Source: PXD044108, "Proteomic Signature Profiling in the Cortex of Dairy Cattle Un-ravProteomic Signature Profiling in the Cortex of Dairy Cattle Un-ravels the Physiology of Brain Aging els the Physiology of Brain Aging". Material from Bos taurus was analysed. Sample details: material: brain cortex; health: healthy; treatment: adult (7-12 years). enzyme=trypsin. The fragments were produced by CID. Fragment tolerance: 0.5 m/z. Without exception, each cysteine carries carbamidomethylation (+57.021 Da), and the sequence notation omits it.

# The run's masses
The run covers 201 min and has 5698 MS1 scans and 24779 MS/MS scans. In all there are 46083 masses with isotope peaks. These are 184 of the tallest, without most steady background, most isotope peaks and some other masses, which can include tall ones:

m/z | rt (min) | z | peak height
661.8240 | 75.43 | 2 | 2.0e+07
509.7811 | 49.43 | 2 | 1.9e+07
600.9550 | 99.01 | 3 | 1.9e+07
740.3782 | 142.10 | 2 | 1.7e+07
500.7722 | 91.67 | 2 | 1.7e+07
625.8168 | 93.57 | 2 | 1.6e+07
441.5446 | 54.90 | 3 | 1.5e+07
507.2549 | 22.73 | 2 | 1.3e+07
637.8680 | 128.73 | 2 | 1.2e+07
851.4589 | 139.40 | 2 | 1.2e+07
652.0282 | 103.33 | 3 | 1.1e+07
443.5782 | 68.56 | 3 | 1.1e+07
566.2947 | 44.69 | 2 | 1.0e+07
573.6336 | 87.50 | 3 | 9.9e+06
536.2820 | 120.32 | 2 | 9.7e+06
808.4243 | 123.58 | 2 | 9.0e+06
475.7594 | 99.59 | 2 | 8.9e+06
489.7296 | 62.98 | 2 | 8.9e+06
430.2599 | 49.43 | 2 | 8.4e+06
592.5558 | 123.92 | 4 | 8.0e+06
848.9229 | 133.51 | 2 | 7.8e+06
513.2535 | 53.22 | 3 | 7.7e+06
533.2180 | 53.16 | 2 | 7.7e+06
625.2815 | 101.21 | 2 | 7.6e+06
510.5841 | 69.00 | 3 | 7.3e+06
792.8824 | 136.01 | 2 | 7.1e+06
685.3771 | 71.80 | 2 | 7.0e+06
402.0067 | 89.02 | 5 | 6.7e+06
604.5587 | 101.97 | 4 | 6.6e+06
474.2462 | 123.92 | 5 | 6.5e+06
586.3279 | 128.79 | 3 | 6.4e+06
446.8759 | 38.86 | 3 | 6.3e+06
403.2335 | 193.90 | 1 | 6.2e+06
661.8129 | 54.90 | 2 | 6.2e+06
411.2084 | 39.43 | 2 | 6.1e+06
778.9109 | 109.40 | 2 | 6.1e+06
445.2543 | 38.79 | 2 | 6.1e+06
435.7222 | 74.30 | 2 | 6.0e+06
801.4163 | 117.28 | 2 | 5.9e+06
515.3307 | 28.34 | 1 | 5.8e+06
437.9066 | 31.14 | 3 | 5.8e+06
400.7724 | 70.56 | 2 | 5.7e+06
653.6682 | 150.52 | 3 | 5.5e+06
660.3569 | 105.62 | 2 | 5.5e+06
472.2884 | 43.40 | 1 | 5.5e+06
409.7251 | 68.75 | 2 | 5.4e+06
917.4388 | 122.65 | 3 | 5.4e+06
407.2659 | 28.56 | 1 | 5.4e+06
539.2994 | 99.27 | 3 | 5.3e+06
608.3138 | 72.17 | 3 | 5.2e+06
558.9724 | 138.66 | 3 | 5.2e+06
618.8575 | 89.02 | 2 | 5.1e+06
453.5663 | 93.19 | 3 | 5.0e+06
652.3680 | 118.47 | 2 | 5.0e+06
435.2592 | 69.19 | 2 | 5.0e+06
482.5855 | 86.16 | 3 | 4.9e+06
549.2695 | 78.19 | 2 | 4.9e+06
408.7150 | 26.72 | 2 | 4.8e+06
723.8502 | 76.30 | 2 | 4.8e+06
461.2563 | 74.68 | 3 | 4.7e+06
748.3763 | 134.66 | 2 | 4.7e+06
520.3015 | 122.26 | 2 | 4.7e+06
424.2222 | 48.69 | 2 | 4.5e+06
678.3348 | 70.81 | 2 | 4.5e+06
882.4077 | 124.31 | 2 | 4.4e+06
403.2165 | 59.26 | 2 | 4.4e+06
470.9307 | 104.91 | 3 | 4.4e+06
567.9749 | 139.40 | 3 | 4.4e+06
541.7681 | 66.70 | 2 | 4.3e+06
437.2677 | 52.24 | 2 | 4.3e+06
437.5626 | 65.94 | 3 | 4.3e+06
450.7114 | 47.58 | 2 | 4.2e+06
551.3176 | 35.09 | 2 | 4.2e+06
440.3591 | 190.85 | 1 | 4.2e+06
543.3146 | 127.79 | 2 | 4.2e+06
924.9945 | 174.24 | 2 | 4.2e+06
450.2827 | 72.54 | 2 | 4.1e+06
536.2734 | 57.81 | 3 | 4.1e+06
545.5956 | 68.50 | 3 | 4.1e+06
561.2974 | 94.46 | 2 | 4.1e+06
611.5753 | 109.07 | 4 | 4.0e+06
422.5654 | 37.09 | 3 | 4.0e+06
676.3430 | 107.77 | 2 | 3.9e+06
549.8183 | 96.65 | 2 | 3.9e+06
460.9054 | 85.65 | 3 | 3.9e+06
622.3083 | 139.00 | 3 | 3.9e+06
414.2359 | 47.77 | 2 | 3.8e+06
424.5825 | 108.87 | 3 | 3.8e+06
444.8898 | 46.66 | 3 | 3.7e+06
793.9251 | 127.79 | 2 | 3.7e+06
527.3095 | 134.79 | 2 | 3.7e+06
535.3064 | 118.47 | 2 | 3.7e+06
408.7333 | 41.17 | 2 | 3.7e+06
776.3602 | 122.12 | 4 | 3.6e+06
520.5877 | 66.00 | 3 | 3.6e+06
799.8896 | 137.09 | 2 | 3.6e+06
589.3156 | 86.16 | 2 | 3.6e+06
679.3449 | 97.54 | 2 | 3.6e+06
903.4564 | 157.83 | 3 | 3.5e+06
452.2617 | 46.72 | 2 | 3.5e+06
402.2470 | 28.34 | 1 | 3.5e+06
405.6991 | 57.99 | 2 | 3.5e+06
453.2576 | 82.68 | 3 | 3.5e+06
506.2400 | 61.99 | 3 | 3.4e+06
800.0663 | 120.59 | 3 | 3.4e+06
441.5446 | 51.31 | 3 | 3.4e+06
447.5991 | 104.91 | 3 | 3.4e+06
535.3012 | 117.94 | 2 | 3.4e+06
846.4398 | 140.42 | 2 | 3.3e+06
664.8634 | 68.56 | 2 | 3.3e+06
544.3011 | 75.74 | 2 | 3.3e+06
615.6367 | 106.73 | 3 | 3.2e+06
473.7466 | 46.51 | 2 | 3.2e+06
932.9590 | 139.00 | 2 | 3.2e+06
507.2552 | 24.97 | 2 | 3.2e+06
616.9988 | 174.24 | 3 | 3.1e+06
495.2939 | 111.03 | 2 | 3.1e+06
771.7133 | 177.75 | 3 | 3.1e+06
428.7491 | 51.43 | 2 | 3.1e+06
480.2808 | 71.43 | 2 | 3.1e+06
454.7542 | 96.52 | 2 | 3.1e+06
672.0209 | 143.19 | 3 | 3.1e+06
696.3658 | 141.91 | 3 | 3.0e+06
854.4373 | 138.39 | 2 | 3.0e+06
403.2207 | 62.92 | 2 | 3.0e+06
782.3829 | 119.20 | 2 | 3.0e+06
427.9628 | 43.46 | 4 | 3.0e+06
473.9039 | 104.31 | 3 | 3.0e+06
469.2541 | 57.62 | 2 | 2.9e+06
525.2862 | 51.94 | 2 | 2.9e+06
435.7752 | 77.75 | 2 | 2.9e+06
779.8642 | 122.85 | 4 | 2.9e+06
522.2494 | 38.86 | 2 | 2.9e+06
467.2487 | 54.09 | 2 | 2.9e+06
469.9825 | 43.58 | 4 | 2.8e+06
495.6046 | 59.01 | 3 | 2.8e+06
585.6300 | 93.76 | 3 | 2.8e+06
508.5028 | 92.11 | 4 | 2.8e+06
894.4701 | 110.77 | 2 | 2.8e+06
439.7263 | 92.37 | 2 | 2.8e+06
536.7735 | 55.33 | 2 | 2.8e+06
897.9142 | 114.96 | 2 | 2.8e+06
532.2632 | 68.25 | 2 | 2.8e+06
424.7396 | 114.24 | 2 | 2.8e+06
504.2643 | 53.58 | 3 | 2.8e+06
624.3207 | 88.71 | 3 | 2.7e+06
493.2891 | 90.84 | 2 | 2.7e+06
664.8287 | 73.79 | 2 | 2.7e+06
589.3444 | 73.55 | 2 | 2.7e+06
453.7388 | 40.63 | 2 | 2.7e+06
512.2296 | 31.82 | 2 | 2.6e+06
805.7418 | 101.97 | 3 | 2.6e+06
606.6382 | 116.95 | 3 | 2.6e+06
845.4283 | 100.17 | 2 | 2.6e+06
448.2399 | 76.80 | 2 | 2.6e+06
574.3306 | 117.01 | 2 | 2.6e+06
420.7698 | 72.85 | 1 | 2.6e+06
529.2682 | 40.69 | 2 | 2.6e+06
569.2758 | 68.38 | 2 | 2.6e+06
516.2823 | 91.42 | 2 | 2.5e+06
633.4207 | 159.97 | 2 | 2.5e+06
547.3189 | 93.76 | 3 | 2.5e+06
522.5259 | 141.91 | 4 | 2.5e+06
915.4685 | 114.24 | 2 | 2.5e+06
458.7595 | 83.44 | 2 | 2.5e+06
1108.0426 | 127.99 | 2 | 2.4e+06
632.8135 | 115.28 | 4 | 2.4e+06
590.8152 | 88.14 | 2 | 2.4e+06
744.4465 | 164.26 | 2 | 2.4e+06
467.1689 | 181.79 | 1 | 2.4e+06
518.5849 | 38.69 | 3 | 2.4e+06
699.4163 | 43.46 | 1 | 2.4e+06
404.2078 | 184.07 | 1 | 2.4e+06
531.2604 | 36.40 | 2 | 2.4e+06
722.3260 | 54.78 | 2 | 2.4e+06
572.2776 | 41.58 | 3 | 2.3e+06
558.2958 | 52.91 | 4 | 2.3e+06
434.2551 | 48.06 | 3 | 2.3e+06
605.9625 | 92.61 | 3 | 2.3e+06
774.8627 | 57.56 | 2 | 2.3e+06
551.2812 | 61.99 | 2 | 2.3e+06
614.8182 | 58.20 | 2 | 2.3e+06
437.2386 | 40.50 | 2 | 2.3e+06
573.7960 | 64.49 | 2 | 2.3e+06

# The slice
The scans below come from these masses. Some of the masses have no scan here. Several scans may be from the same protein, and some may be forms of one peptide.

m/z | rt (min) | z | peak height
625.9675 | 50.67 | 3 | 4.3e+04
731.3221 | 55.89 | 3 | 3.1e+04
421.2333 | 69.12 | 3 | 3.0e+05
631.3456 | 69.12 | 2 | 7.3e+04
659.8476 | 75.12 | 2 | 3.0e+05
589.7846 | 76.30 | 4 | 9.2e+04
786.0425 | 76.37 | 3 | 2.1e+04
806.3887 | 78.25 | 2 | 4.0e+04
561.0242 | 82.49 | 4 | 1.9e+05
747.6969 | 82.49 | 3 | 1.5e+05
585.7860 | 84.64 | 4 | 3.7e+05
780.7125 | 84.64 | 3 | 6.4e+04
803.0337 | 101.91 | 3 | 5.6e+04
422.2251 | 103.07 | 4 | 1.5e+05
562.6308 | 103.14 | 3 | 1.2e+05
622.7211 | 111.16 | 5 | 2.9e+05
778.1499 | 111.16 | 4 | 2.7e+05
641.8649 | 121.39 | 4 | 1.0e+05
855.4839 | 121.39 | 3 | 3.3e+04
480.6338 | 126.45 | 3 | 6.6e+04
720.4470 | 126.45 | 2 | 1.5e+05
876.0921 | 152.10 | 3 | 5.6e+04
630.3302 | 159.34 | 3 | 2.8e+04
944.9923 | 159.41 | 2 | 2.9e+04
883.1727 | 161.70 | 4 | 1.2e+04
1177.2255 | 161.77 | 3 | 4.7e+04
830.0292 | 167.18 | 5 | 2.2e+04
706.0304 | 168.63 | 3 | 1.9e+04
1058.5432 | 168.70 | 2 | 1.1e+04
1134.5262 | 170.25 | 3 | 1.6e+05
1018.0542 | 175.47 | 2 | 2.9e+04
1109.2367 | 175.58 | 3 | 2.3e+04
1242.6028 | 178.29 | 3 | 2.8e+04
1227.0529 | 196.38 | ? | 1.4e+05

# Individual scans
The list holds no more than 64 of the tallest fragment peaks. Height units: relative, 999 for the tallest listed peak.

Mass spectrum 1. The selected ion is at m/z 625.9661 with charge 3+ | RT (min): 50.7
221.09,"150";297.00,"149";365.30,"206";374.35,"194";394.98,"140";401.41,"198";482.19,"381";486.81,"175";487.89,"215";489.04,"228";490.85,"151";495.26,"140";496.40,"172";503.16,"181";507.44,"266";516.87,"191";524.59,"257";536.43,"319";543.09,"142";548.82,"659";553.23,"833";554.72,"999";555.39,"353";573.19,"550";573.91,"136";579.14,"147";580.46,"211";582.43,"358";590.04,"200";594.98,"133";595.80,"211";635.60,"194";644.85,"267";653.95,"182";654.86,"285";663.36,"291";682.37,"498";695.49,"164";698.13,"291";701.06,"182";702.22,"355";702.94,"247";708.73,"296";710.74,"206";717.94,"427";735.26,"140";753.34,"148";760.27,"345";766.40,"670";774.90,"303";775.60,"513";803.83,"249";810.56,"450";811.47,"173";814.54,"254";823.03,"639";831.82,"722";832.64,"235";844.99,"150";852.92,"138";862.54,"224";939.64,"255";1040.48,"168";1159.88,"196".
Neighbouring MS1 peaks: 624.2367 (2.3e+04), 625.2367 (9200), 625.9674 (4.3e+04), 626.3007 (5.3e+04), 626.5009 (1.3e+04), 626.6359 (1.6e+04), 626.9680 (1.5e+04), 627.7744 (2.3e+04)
Best hit: DVIDKQHTEQEASYGR, probability 0.99
Assigned peaks: 482.19 is y4; 553.23 is y5; 554.72 is y14^3; 682.37 is y6; 698.13 is b12^2; 774.90 is y13^2; 810.56 is y7; 811.47 is y7 M+1; 823.03 is b14^2; 831.82 is y14^2; 1040.48 is y9

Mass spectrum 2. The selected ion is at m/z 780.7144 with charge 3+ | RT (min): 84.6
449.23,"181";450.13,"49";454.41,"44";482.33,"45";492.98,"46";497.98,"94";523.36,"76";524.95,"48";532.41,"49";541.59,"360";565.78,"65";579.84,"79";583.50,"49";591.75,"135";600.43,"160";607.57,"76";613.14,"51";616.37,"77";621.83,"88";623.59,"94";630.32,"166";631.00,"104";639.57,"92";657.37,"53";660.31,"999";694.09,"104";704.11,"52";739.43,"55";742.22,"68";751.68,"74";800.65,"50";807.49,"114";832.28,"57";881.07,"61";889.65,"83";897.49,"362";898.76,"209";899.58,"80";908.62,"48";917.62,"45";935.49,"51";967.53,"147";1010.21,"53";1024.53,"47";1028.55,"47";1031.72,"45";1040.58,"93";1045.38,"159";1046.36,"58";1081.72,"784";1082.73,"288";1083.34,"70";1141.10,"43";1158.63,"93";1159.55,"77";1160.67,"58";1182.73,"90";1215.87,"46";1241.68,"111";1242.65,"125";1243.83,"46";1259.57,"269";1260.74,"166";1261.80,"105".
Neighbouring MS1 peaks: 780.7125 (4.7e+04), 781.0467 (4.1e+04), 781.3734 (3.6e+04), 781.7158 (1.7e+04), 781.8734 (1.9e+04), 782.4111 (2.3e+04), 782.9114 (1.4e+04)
Best hit: MEFHDQQELTPSPAEPLDKK, probability 0.99
Assigned peaks: 449.23 is y8^2; 523.36 is b8^2; 541.59 is y10^2; 579.84 is b9^2; 591.75 is y11^2; 600.43 is y5; 630.32 is b10^2; 660.31 is b5; 694.09 is y18^3; 800.65 is y7; 889.65 is y16-18^2; 897.49 is y8; 898.76 is y16^2; 1040.58 is y18^2; 1045.38 is b8; 1046.36 is b8 M+1; 1081.72 is y10; 1082.73 is y10 M+1; 1158.63 is b9; 1159.55 is b9 M+1; 1182.73 is y11; 1241.68 is b10-18; 1259.57 is b10; 1260.74 is b10 M+1

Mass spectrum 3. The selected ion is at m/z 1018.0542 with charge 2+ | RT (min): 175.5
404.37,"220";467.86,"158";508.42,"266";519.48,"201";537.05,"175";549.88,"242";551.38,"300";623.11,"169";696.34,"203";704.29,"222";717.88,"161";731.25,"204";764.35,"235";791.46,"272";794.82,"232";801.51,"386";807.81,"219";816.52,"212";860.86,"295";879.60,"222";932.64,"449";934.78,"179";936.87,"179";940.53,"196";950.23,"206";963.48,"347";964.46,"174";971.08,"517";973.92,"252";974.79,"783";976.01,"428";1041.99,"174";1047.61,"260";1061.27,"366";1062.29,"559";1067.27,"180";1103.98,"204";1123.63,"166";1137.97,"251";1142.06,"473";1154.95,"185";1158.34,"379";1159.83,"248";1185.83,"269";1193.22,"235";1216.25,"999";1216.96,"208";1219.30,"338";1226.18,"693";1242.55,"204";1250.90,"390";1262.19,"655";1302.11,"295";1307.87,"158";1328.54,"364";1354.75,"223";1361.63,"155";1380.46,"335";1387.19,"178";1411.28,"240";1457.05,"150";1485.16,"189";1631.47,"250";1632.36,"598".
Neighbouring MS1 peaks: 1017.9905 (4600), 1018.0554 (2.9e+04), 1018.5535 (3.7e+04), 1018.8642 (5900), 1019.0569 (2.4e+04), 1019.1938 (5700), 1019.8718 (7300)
Best hit: AFQVLMELENPVLFSLGK, probability 0.90
Assigned peaks: 404.37 is y4; 551.38 is y5; 791.46 is a7; 801.51 is b7-18; 860.86 is y8; 932.64 is b8; 974.79 is y9; 1216.96 is y11; 1354.75 is b12-17

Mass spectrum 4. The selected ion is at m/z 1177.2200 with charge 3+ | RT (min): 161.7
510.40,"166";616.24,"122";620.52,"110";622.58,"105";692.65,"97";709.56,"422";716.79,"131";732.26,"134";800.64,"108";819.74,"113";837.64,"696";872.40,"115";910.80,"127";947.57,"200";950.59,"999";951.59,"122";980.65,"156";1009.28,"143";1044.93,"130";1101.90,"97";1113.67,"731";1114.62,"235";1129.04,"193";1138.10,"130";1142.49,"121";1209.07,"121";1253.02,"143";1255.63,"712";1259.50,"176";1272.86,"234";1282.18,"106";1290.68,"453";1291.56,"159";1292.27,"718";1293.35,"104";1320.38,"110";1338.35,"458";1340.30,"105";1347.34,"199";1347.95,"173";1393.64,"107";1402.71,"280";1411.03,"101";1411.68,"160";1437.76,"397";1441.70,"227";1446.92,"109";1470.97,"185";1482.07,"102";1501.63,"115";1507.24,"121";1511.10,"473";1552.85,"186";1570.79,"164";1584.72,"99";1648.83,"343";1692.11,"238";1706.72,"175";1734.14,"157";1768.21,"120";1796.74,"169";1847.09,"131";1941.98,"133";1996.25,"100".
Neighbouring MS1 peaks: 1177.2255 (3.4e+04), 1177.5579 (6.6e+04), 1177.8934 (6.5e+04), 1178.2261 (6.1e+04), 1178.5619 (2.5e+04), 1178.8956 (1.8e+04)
Best hit: KSPLTICFPEYTGSNTYEDAAAYIQAQFESK, probability 0.99
Assigned peaks: 510.40 is y4; 622.58 is b6-18; 709.56 is y6; 800.64 is b7; 837.64 is y7; 947.57 is b8; 950.59 is y8; 951.59 is y8 M+1; 980.65 is b17^2; 1044.93 is b18^2; 1113.67 is y9; 1114.62 is y9 M+1; 1129.04 is b20-18^2; 1138.10 is b20^2; 1209.07 is b22^2; 1255.63 is y11; 1290.68 is b23^2; 1292.27 is y23^2; 1338.35 is b24-18^2; 1347.34 is b24^2; 1411.03 is b25^2; 1437.76 is b12; 1441.70 is y13; 1446.92 is b26^2; 1511.10 is b27^2; 1552.85 is y27^2 or y14-18; 1570.79 is y14; 1584.72 is b28^2; 1648.83 is b29^2; 1796.74 is b16; 1941.98 is b17-18

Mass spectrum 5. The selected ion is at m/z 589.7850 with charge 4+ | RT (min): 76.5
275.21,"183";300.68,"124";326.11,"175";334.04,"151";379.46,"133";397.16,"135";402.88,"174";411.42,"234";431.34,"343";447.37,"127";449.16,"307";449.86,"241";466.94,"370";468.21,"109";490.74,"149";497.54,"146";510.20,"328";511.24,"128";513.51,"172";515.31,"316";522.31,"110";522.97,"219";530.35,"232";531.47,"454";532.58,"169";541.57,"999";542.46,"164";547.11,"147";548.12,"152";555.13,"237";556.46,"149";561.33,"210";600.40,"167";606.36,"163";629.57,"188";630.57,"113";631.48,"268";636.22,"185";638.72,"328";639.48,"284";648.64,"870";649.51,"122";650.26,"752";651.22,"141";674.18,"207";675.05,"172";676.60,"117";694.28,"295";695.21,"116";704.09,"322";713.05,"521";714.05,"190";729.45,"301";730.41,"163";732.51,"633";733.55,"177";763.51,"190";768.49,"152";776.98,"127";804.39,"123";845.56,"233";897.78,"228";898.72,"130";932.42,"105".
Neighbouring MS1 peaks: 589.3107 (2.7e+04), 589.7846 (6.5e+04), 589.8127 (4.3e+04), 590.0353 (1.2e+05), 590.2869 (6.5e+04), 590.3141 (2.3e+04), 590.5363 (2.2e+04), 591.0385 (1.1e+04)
Compared with scan 2, this peptide measures about 15.99 Da heavier. The peaks in common include that scan's y5, y8 and y10^2. Shifted by that mass, divided by the ion's charge: that scan's b8^2 to 531.47, b10^2 to 638.72.
Best hit: M[Oxidation]EFHDQQELTPSPAEPLDKK, probability 0.99
Assigned peaks: 275.21 is y2; 402.88 is b6^2; 466.94 is b7^2; 531.47 is b8^2; 541.57 is y10^2; 561.33 is b4; 600.40 is y5; 638.72 is b10^2; 648.64 is y12^2; 713.05 is y13^2; 729.45 is y6; 776.98 is y14^2; 804.39 is b6; 897.78 is y8; 932.42 is b7

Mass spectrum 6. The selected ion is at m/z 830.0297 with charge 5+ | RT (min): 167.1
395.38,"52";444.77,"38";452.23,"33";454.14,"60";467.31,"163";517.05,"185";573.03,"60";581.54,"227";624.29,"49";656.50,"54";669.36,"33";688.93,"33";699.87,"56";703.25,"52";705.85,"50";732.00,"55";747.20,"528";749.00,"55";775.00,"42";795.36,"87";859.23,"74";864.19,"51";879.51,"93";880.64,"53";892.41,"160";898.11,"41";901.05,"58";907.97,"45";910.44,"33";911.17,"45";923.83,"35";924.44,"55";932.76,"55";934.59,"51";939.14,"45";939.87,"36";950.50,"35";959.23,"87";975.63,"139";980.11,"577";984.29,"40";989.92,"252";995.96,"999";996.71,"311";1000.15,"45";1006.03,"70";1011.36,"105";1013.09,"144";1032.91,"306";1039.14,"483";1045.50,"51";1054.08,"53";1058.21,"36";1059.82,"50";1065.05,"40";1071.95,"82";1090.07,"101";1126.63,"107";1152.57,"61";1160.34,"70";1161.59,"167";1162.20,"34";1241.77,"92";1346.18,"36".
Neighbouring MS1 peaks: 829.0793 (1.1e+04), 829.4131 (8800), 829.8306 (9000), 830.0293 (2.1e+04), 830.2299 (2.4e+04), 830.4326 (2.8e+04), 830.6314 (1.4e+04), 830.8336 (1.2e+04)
Best hit: VMDRPGNYVEPTIVTGLDHDASIVHTETFAPILYVFK selected as M+1, probability 0.60 / something unlisted, probability 0.40
Assigned peaks: 467.31 is b8^2; 517.05 is b9^2; 581.54 is b10^2; 656.50 is b6; 669.36 is y5; 879.51 is y7; 880.64 is y7 M+1; 950.50 is y8; 989.92 is y27-18^3 or y27-17^3; 995.96 is y27^3; 1071.95 is y29^3; 1161.59 is b10

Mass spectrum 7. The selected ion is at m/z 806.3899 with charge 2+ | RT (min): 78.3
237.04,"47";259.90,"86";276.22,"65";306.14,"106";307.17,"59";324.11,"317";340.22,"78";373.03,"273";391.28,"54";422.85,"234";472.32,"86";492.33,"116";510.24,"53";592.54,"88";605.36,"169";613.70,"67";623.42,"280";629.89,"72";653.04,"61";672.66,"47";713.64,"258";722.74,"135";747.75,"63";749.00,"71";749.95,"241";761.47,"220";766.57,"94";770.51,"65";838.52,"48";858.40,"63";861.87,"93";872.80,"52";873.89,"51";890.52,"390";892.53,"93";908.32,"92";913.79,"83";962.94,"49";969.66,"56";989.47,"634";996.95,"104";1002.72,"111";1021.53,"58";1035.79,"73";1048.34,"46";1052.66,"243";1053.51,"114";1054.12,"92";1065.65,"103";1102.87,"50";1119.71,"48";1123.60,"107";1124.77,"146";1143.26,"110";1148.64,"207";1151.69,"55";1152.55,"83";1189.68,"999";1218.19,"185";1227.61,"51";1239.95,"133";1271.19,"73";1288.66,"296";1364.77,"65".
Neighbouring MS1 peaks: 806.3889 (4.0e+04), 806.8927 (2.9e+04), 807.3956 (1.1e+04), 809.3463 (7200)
Best hit: DAHVSIVEECVPEK, probability 0.99
Assigned peaks: 276.22 is y2; 306.14 is b3-18; 324.11 is b3; 472.32 is y4; 492.33 is b5-18; 510.24 is b5; 605.36 is b6-18; 623.42 is b6; 713.64 is y12^2; 749.00 is y13^2; 761.47 is y6; 890.52 is y7; 989.47 is y8; 1189.68 is y10; 1288.66 is y11

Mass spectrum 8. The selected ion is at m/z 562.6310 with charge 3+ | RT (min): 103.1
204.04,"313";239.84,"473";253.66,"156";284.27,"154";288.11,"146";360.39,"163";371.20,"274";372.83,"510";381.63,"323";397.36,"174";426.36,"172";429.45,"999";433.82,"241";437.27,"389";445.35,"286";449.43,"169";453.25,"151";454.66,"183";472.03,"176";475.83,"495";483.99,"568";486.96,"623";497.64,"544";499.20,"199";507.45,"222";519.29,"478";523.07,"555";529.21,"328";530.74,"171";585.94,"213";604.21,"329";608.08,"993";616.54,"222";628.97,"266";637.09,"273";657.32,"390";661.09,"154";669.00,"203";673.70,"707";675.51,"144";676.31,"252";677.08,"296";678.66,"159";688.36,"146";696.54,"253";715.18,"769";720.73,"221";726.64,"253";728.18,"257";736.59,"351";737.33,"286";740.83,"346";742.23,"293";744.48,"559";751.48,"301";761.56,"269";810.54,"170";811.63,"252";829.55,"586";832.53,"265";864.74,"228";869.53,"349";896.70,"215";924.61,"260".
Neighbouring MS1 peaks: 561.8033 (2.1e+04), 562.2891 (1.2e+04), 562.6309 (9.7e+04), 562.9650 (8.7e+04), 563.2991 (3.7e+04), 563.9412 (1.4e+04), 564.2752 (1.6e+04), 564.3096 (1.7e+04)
Best hit: EKDVLEDIPKWEGK, probability 0.99
Assigned peaks: 204.04 is y2; 429.45 is y7^2; 472.03 is b8^2 or b4; 486.96 is y8^2; 519.29 is y4; 608.08 is y10^2; 657.32 is y11^2; 715.18 is y12^2; 742.23 is b12^2; 744.48 is y6; 761.56 is b13-18^2; 829.55 is b7

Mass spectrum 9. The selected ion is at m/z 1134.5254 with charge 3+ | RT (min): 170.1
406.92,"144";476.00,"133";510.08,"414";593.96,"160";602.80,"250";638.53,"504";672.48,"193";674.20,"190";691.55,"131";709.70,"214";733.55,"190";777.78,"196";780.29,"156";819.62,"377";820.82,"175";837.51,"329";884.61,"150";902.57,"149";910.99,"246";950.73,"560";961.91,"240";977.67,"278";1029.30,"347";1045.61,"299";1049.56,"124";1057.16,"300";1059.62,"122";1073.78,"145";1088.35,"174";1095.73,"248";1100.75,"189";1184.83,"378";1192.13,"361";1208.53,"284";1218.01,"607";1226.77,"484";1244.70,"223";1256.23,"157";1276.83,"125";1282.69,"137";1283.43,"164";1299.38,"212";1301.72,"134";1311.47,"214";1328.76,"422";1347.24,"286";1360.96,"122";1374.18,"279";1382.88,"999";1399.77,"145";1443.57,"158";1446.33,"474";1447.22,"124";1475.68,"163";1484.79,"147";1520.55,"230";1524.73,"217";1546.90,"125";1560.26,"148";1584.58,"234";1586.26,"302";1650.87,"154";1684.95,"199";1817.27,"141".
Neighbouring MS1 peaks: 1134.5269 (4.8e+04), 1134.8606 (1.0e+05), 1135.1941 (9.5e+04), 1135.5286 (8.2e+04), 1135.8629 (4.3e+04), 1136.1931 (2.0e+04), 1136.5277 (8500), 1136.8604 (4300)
Against scan 4, this peptide measures about 128.08 Da lighter. Shared peaks include that scan's y4, y6, y7 and y8. Moved by the same mass, divided by the ion's charge: that scan's b7 to 672.48 (b6 here), b8 to 819.62 (b7 here), b23^2 to 1226.77 (b22^2 here), b25^2 to 1347.24 (b24^2 here), b26^2 to 1382.88 (b25^2 here).
Best hit: SPLTICFPEYTGSNTYEDAAAYIQAQFESK, probability 0.90
Assigned peaks: 476.00 is y8^2; 510.08 is y4; 638.53 is y5; 672.48 is b6; 691.55 is y6-18; 709.70 is y6; 819.62 is b7; 837.51 is y7; 950.73 is y8; 1045.61 is b9; 1095.73 is y9-18; 1100.75 is b20-18^2; 1184.83 is y10; 1208.53 is b10; 1218.01 is b22-18^2; 1226.77 is b22^2; 1283.43 is b23^2 or y23-18^2; 1347.24 is b24^2; 1382.88 is b25^2; 1520.55 is b27^2; 1650.87 is b15-18

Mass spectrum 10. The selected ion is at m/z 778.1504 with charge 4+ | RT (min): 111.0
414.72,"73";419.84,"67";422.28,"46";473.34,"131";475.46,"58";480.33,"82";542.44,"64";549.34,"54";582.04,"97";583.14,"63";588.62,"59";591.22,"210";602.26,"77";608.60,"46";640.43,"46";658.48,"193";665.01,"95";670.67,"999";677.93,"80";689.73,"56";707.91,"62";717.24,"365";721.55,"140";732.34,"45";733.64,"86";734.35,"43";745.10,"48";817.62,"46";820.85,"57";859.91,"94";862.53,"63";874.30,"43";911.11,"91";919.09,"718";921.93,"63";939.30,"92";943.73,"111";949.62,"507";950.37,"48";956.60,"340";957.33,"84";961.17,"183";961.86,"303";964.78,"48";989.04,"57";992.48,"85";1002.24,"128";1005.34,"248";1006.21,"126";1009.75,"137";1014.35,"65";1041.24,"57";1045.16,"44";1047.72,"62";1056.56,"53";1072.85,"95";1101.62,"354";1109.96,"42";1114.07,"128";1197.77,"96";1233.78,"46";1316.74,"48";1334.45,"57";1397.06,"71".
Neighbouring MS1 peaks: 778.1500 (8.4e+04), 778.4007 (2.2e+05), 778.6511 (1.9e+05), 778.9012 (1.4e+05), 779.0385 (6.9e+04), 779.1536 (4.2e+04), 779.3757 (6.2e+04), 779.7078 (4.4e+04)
Best hit: DIQGTEEEKAPPTLFGHTLGASLEDTKPK, probability 0.90
Assigned peaks: 473.34 is y4; 670.67 is y19^3; 717.24 is y6; 956.60 is y18^2; 961.17 is y27^3; 1005.34 is y19^2; 1101.62 is b10; 1233.78 is y23^2

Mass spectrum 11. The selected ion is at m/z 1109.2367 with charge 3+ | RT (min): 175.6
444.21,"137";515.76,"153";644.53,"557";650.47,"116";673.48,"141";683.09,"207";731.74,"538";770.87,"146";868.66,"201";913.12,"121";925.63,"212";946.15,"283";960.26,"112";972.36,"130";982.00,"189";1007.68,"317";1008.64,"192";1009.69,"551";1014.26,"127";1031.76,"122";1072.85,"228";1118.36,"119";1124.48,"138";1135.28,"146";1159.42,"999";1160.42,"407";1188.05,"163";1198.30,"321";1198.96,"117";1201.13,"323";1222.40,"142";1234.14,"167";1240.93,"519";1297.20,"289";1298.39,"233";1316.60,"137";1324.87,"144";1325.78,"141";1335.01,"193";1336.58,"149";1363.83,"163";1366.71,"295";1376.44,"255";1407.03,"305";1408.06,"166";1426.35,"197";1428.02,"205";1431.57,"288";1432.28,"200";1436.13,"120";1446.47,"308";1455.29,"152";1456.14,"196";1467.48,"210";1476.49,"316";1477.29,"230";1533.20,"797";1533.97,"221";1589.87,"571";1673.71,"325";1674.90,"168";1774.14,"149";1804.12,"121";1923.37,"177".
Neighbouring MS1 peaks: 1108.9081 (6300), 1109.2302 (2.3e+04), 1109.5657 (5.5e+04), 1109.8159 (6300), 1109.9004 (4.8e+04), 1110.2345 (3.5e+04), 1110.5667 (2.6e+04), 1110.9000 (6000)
Best hit: unassigned

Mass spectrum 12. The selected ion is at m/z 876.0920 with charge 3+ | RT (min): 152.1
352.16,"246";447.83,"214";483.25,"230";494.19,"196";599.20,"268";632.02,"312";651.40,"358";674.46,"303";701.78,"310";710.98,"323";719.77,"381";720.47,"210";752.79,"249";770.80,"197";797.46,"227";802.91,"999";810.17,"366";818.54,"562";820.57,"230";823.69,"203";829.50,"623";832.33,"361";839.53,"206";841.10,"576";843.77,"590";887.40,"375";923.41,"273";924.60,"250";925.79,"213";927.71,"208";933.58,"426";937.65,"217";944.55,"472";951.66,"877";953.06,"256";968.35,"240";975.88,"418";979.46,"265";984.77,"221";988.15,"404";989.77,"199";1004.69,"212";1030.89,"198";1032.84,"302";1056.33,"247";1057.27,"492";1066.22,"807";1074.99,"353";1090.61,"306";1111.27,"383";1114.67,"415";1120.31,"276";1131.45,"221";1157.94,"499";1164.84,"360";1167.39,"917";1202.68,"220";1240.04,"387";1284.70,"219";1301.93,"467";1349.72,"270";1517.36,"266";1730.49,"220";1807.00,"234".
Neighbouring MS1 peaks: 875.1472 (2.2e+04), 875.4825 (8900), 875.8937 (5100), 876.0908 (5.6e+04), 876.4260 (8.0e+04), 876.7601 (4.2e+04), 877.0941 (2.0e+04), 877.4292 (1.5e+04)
Best hit: QDSFPVSLEQAVTDSAMTTQTLEK, probability 0.90
Assigned peaks: 651.40 is b12^2; 674.46 is b6; 719.77 is y6; 802.91 is b15^2; 820.57 is y7; 933.58 is y17^2; 951.66 is y8; 968.35 is y18-18^2; 1004.69 is y9-18; 1167.39 is b22-18^2; 1202.68 is b11; 1301.93 is b12; 1807.00 is b17

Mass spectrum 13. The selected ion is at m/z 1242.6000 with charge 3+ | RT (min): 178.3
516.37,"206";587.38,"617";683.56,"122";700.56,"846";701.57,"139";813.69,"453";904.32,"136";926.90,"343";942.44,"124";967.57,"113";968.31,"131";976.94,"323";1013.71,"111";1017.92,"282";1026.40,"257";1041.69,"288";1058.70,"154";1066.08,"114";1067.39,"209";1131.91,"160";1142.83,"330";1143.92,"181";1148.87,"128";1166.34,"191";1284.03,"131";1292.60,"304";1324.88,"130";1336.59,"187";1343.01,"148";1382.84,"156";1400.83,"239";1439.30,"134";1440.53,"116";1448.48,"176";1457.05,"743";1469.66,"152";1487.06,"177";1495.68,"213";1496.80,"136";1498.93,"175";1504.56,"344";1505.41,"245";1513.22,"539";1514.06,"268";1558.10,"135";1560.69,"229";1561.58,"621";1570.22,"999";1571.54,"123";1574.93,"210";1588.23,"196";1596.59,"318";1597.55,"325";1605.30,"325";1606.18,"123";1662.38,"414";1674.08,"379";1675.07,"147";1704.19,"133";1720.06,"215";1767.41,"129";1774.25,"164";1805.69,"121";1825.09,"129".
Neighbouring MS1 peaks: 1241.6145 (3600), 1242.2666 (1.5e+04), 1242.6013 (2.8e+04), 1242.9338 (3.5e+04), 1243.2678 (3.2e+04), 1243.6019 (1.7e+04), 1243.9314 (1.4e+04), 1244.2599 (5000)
Best hit: EIYCHMTCATDTNNIQVVFDAVTDIIIANNLR selected as M+1, probability 0.60 / EIYCHMTCATDTNN[Deamidated]IQVVFDAVTDIIIANNLR, probability 0.10 / EIYCHMTCATDTN[Deamidated]NIQVVFDAVTDIIIANNLR, probability 0.05 / EIYCHMTCATDTNNIQ[Deamidated]VVFDAVTDIIIANNLR, probability 0.05 / something unlisted, probability 0.20
Assigned peaks for the first candidate: 516.37 is y4; 587.38 is y5; 683.56 is y6-17; 700.56 is y6; 701.57 is y6 M+1; 813.69 is y7; 926.90 is y8; 968.31 is b16-18^2; 976.94 is b16^2; 1026.40 is b17^2; 1041.69 is y9; 1142.83 is y10; 1143.92 is y10 M+1; 1343.01 is b23^2; 1382.84 is b11; 1457.05 is b25^2; 1504.56 is b26-18^2; 1513.22 is b26^2; 1570.22 is b27^2; 1571.54 is y28-18^2; 1574.93 is y14; 1596.59 is b28-18^2; 1605.30 is b28^2; 1662.38 is b29^2; 1674.08 is y15; 1675.07 is y15 M+1

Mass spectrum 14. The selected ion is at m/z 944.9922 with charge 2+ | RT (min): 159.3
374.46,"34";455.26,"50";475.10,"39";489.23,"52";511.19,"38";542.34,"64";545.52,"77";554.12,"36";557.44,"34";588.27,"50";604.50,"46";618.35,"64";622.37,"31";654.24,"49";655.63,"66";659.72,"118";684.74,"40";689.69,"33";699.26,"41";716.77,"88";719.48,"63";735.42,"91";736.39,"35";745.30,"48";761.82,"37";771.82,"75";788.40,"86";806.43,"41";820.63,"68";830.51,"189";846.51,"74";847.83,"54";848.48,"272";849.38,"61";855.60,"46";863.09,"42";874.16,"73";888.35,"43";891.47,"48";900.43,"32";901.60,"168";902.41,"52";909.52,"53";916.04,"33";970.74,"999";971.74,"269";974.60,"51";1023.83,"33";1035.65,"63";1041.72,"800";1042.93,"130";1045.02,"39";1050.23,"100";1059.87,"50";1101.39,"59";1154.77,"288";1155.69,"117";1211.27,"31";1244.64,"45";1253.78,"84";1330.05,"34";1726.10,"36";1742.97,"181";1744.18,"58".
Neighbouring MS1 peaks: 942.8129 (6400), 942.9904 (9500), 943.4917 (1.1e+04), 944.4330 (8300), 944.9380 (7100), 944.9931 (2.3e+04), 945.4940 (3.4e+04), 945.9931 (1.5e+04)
Best hit: EMVFEVLAPLAENDAIK, probability 0.90
Assigned peaks: 489.23 is b4-18; 542.34 is y5-18; 618.35 is b5-18; 735.42 is b6; 736.39 is b6 M+1; 820.63 is a7; 830.51 is b7-18; 848.48 is b7; 849.38 is b7 M+1; 855.60 is y8-18; 901.60 is b8-18; 902.41 is b8-18 M+1; 970.74 is y9; 971.74 is y9 M+1; 1041.72 is y10; 1154.77 is y11; 1155.69 is y11 M+1; 1253.78 is y12; 1742.97 is b16

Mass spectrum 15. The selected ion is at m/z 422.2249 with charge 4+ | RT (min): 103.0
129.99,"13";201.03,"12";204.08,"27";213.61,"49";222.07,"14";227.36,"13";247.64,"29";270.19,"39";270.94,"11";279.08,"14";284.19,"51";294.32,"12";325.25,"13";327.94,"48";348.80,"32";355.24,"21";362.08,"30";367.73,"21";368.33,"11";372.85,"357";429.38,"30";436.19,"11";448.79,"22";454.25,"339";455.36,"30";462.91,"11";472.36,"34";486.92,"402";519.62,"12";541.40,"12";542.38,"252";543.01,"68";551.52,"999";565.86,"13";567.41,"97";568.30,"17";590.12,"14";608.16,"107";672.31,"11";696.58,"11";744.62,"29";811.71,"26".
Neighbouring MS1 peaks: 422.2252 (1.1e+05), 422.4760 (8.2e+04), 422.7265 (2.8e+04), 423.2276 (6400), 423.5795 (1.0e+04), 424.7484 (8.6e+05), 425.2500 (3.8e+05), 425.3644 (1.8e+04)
The same neutral mass as scan 8, in a different charge state and at about the same time. Recurring here: scan 8's y2, y6, y7^2, y8^2 and y10^2.
Best hit: EKDVLEDIPKWEGK, probability 0.99
Assigned peaks: 204.08 is y2; 355.24 is b3-18; 372.85 is y6^2; 429.38 is y7^2; 454.25 is b4-18; 455.36 is b4-18 M+1; 472.36 is b4; 486.92 is y8^2; 542.38 is y9-18^2; 551.52 is y9^2; 567.41 is b5-18; 568.30 is b5-18 M+1; 608.16 is y10^2; 744.62 is y6

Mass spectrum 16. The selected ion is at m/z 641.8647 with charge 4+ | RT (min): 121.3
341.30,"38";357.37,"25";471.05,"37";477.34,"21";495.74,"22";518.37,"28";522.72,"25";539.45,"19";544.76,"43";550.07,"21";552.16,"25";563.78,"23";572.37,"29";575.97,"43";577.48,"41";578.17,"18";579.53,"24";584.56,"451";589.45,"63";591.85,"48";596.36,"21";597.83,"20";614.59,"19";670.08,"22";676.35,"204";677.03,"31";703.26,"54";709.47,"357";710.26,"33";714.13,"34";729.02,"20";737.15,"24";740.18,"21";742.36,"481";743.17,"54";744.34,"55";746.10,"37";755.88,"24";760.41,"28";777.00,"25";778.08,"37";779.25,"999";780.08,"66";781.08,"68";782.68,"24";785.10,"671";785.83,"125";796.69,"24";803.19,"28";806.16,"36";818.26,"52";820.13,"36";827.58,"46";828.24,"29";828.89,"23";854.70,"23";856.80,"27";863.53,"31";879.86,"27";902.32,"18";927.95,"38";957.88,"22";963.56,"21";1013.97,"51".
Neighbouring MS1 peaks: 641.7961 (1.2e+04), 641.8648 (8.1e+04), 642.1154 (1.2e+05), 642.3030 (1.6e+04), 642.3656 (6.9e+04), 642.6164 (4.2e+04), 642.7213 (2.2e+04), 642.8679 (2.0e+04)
Best hit: IVQVVTAEAVAVLKGEQEKEAQPK, probability 0.99
Assigned peaks: 341.30 is b3; 539.45 is b5; 676.35 is y19^3; 709.47 is y20^3; 742.36 is y13^2 or y21^3; 785.10 is y22^3

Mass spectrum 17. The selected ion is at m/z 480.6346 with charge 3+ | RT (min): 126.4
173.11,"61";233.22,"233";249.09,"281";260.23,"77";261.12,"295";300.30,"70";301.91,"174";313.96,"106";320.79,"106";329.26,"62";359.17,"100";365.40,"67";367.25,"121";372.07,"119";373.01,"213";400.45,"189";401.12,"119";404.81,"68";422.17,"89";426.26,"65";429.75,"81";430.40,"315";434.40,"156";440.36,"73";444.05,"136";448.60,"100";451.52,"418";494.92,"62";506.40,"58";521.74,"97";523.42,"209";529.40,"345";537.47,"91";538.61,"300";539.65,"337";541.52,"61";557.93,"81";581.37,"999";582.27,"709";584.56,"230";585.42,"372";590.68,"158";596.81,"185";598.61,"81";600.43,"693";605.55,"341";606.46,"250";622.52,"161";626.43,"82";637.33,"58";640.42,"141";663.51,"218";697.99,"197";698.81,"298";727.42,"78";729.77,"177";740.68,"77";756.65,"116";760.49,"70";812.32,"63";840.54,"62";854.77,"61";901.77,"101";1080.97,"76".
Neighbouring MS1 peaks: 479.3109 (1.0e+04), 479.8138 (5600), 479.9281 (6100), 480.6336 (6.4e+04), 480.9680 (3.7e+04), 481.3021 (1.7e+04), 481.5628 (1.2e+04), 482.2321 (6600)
Best hit: IVQVVTAEAVAVLK, probability 0.99
Assigned peaks: 260.23 is y2; 359.17 is y3; 365.40 is y7^2; 401.12 is y8^2; 430.40 is y4; 440.36 is b4; 451.52 is y9^2; 529.40 is y5; 539.65 is b5; 600.43 is y6; 605.55 is y12-18^2; 622.52 is b6-18; 640.42 is b6; 840.54 is b8; 901.77 is y9

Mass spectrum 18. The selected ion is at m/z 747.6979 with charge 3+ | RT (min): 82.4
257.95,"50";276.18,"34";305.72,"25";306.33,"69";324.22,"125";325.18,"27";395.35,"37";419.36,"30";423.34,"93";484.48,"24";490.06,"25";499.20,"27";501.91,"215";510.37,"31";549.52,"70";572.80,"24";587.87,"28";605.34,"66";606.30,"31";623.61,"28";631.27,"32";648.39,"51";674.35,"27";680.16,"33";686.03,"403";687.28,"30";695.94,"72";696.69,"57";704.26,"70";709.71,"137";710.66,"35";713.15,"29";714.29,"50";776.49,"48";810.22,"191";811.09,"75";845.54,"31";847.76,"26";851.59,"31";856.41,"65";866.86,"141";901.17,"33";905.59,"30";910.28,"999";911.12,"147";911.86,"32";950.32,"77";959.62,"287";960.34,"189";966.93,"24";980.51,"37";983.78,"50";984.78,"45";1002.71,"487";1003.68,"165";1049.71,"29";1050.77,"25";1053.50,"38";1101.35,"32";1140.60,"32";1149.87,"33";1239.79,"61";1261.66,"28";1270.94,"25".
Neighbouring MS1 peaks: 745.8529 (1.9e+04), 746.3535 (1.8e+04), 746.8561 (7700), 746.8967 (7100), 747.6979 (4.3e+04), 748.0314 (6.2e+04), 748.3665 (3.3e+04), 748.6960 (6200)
Compared with scan 7, the neutral mass is about 629.31 Da heavier. Shared peaks include that scan's b3, b5, b6 and y2.
Best hit: DAHVSIVEECVPEKVSGEEK, probability 0.99
Assigned peaks: 276.18 is y2; 306.33 is b3-18; 324.22 is b3; 423.34 is b4; 510.37 is b5; 549.52 is y5; 623.61 is b6; 648.39 is y6; 686.03 is y18^3; 695.94 is y12^2; 709.71 is y19^3; 776.49 is y7; 810.22 is y14^2; 851.59 is b8; 866.86 is y15^2; 905.59 is y8; 910.28 is y16^2; 959.62 is y17^2; 980.51 is b9; 983.78 is b18^2; 1002.71 is y9; 1003.68 is y9 M+1; 1140.60 is b10; 1239.79 is b11; 1261.66 is y11

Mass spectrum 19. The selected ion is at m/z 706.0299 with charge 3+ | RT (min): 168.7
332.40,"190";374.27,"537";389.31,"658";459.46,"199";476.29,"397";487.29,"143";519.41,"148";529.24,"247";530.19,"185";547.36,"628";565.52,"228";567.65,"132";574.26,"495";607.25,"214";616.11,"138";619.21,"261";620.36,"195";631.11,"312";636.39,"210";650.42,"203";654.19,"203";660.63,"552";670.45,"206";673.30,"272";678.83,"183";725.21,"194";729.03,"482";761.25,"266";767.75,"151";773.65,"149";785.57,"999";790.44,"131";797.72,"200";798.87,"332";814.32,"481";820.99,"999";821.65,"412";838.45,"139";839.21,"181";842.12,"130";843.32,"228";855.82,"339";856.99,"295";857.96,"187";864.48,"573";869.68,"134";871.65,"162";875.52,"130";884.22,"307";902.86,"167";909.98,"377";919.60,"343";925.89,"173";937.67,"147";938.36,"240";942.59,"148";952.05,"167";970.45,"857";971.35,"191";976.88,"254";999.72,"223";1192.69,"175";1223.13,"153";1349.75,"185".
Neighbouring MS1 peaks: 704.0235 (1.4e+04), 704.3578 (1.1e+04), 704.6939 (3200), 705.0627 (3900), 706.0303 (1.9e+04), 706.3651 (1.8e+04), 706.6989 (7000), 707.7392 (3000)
Best hit: EALQNDWLPFELLASGGQK, probability 0.99
Assigned peaks: 332.40 is y3; 389.31 is y4; 476.29 is y5; 529.24 is y6-18; 547.36 is y6; 574.26 is y11^2; 660.63 is y7; 729.03 is b12^2; 773.65 is y8; 785.57 is b13^2; 820.99 is b14^2; 855.82 is b15-18^2; 864.48 is b15^2; 884.22 is b16-18^2; 970.45 is b8; 971.35 is b8 M+1

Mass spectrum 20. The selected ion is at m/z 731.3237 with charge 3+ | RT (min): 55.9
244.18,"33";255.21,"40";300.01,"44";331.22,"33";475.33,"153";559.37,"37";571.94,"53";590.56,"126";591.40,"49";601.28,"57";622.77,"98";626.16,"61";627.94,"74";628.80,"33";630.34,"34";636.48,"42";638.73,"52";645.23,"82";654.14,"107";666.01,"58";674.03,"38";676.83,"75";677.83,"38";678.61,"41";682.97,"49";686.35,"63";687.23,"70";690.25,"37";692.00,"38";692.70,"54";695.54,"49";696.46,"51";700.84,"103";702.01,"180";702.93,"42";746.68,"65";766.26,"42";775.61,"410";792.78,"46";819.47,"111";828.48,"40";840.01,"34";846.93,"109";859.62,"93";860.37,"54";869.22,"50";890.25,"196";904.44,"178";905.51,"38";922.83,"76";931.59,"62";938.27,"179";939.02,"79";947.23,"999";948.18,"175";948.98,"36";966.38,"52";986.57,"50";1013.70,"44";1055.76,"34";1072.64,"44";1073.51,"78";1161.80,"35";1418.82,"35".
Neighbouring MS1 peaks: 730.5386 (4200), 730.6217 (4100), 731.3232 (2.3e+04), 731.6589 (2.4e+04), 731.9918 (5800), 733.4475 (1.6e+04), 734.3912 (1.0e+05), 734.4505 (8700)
Best hit: WLNSGRGDDASEEGQN[Deamidated]GSSPK, probability 0.90
Assigned peaks: 244.18 is y2; 331.22 is y3; 475.33 is y5; 590.56 is y6; 591.40 is y6 M+1; 645.23 is b12^2 or y13-18^2; 654.14 is y13^2; 696.46 is b6-18; 775.61 is y8; 859.62 is b16^2; 890.25 is y18^2; 904.44 is y9; 905.51 is y9 M+1; 931.59 is b18^2; 938.27 is y19-18^2; 947.23 is y19^2; 1072.64 is b10

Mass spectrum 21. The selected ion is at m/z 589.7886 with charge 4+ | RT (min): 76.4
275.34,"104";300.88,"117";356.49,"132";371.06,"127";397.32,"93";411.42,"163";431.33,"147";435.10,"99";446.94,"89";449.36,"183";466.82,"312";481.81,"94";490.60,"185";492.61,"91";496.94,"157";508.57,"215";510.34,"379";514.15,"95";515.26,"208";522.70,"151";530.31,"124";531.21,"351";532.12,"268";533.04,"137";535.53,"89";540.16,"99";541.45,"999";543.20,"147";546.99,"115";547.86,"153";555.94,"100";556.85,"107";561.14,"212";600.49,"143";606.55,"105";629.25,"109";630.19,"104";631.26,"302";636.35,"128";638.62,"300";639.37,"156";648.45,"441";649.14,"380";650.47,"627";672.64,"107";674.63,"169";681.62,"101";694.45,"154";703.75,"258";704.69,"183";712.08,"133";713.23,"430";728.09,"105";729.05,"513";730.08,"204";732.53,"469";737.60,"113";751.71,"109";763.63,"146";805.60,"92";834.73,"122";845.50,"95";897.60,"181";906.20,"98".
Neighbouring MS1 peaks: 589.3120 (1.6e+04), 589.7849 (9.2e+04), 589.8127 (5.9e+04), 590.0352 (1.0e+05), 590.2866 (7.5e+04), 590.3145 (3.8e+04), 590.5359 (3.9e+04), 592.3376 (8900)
The same precursor as scan 5 and at about the same time. Recurring here: scan 5's b8^2, b10^2, y2, y5, y8, y10^2, y12^2 and y13^2.
Best hit: M[Oxidation]EFHDQQELTPSPAEPLDKK, probability 0.90
Assigned peaks: 275.34 is y2; 466.82 is b7^2; 531.21 is b8^2; 541.45 is y10^2; 561.14 is b4; 600.49 is y5; 638.62 is b10^2; 648.45 is y12^2; 713.23 is y13^2; 897.60 is y8

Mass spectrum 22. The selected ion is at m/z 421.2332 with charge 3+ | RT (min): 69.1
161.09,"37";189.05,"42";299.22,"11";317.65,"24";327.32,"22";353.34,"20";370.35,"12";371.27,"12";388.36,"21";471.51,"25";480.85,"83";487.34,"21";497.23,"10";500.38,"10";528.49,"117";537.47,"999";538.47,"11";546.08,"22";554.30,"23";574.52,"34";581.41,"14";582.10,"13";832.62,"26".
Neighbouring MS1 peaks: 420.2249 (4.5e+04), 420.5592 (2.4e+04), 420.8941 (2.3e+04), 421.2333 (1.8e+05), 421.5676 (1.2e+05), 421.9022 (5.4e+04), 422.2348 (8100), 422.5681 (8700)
Best hit: GMIKEESVQIK, probability 0.99
Assigned peaks: 161.09 is a2; 189.05 is b2; 480.85 is y8^2; 487.34 is y4; 528.49 is y9-18^2; 537.47 is y9^2; 574.52 is y5; 832.62 is y7

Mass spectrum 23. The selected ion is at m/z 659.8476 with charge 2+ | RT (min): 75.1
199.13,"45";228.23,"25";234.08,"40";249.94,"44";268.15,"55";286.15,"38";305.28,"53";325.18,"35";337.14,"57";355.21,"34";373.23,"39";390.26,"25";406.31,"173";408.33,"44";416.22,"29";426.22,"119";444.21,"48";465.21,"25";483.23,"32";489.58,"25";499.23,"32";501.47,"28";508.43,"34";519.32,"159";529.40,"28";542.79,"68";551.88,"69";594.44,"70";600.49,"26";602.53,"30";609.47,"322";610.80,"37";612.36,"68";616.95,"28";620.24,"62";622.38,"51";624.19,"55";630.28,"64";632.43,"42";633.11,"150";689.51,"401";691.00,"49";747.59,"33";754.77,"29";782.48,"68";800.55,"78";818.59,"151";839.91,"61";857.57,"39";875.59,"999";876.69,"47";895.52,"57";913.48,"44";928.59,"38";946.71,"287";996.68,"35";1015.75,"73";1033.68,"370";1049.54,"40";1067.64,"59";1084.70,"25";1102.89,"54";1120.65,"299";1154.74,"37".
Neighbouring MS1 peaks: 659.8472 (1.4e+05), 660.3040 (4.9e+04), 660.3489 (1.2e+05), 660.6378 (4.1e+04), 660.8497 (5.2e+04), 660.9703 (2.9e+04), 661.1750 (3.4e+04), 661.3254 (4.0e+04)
Best hit: TPSSAGEGLLTASK, probability 0.99
Assigned peaks: 199.13 is b2; 268.15 is b3-18; 286.15 is b3; 305.28 is y3; 355.21 is b4-18; 373.23 is b4; 406.31 is y4; 416.22 is a5; 426.22 is b5-18; 444.21 is b5; 483.23 is b6-18; 519.32 is y5; 609.47 is y13^2; 612.36 is b7-18; 630.28 is b7; 632.43 is y6; 689.51 is y7; 782.48 is b9-18; 818.59 is y8; 857.57 is y9-18; 875.59 is y9; 876.69 is y9 M+1; 895.52 is b10-18; 913.48 is b10; 928.59 is y10-18; 946.71 is y10; 996.68 is b11-18; 1033.68 is y11; 1067.64 is b12-18; 1120.65 is y12; 1154.74 is b13-18

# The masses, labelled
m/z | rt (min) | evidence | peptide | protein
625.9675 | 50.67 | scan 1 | DVIDKQHTEQEASYGR | MYO1D
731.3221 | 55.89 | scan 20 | WLNSGRGDDASEEGQN[Deamidated]GSSPK | ADD1
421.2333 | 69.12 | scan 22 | GMIKEESVQIK | MAP2
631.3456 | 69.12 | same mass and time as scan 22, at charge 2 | GMIKEESVQIK | MAP2
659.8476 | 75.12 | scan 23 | TPSSAGEGLLTASK | MAP2
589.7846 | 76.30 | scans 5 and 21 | M[Oxidation]EFHDQQELTPSPAEPLDKK | MAP2
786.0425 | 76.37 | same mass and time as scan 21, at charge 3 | M[Oxidation]EFHDQQELTPSPAEPLDKK | MAP2
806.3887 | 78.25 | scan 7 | DAHVSIVEECVPEK | MAP2
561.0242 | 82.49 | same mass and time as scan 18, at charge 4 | DAHVSIVEECVPEKVSGEEK | MAP2
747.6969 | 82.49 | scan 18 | DAHVSIVEECVPEKVSGEEK | MAP2
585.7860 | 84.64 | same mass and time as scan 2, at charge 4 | MEFHDQQELTPSPAEPLDKK | MAP2
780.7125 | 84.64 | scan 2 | MEFHDQQELTPSPAEPLDKK | MAP2
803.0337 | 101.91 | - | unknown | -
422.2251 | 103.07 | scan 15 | EKDVLEDIPKWEGK | MAP2
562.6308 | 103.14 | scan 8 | EKDVLEDIPKWEGK | MAP2
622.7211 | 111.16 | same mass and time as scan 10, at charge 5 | DIQGTEEEKAPPTLFGHTLGASLEDTKPK | MAP2
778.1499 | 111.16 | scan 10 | DIQGTEEEKAPPTLFGHTLGASLEDTKPK | MAP2
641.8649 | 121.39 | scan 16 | IVQVVTAEAVAVLKGEQEKEAQPK | MAP2
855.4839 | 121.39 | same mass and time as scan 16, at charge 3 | IVQVVTAEAVAVLKGEQEKEAQPK | MAP2
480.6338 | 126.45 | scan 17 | IVQVVTAEAVAVLK | MAP2
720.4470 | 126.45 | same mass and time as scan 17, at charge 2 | IVQVVTAEAVAVLK | MAP2
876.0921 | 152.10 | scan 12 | QDSFPVSLEQAVTDSAMTTQTLEK | MAP2
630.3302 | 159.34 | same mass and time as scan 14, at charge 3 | EMVFEVLAPLAENDAIK | RAP1GDS1
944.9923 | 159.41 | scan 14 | EMVFEVLAPLAENDAIK | RAP1GDS1
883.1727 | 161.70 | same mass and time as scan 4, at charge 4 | KSPLTICFPEYTGSNTYEDAAAYIQAQFESK | GNAO1
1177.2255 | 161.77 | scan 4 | KSPLTICFPEYTGSNTYEDAAAYIQAQFESK | GNAO1
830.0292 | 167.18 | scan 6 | VMDRPGNYVEPTIVTGLDHDASIVHTETFAPILYVFK selected as M+1 (uncertain) | ALDH7A1, if the peptide is right
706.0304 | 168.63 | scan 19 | EALQNDWLPFELLASGGQK | UBXN6
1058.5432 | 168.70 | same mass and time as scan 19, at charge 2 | EALQNDWLPFELLASGGQK | UBXN6
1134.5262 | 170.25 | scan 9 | SPLTICFPEYTGSNTYEDAAAYIQAQFESK | GNAO1
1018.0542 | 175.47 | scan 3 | AFQVLMELENPVLFSLGK | LHPP
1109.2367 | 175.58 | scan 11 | unknown | -
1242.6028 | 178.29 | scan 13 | EIYCHMTCATDTNNIQVVFDAVTDIIIANNLR selected as M+1 (uncertain) | GNAO1, if the peptide is right
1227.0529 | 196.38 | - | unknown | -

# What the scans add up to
- Scans 2, 5, 7, 8, 10, 12, 15, 16, 17, 18, 21, 22 and 23: 10 peptides of Microtubule-associated protein (MAP2, F1MEW3). These scans cover residues 94-117, 310-343, 377-405, 459-472, 558-588 and 663-686 of its 2001 residues.
- Scans 4 and 9: 2 peptides of Guanine nucleotide-binding protein G(o) subunit alpha (GNAO1, P08239). These scans cover residues 281-311 of its 354 residues. Scan 13 may belong here too.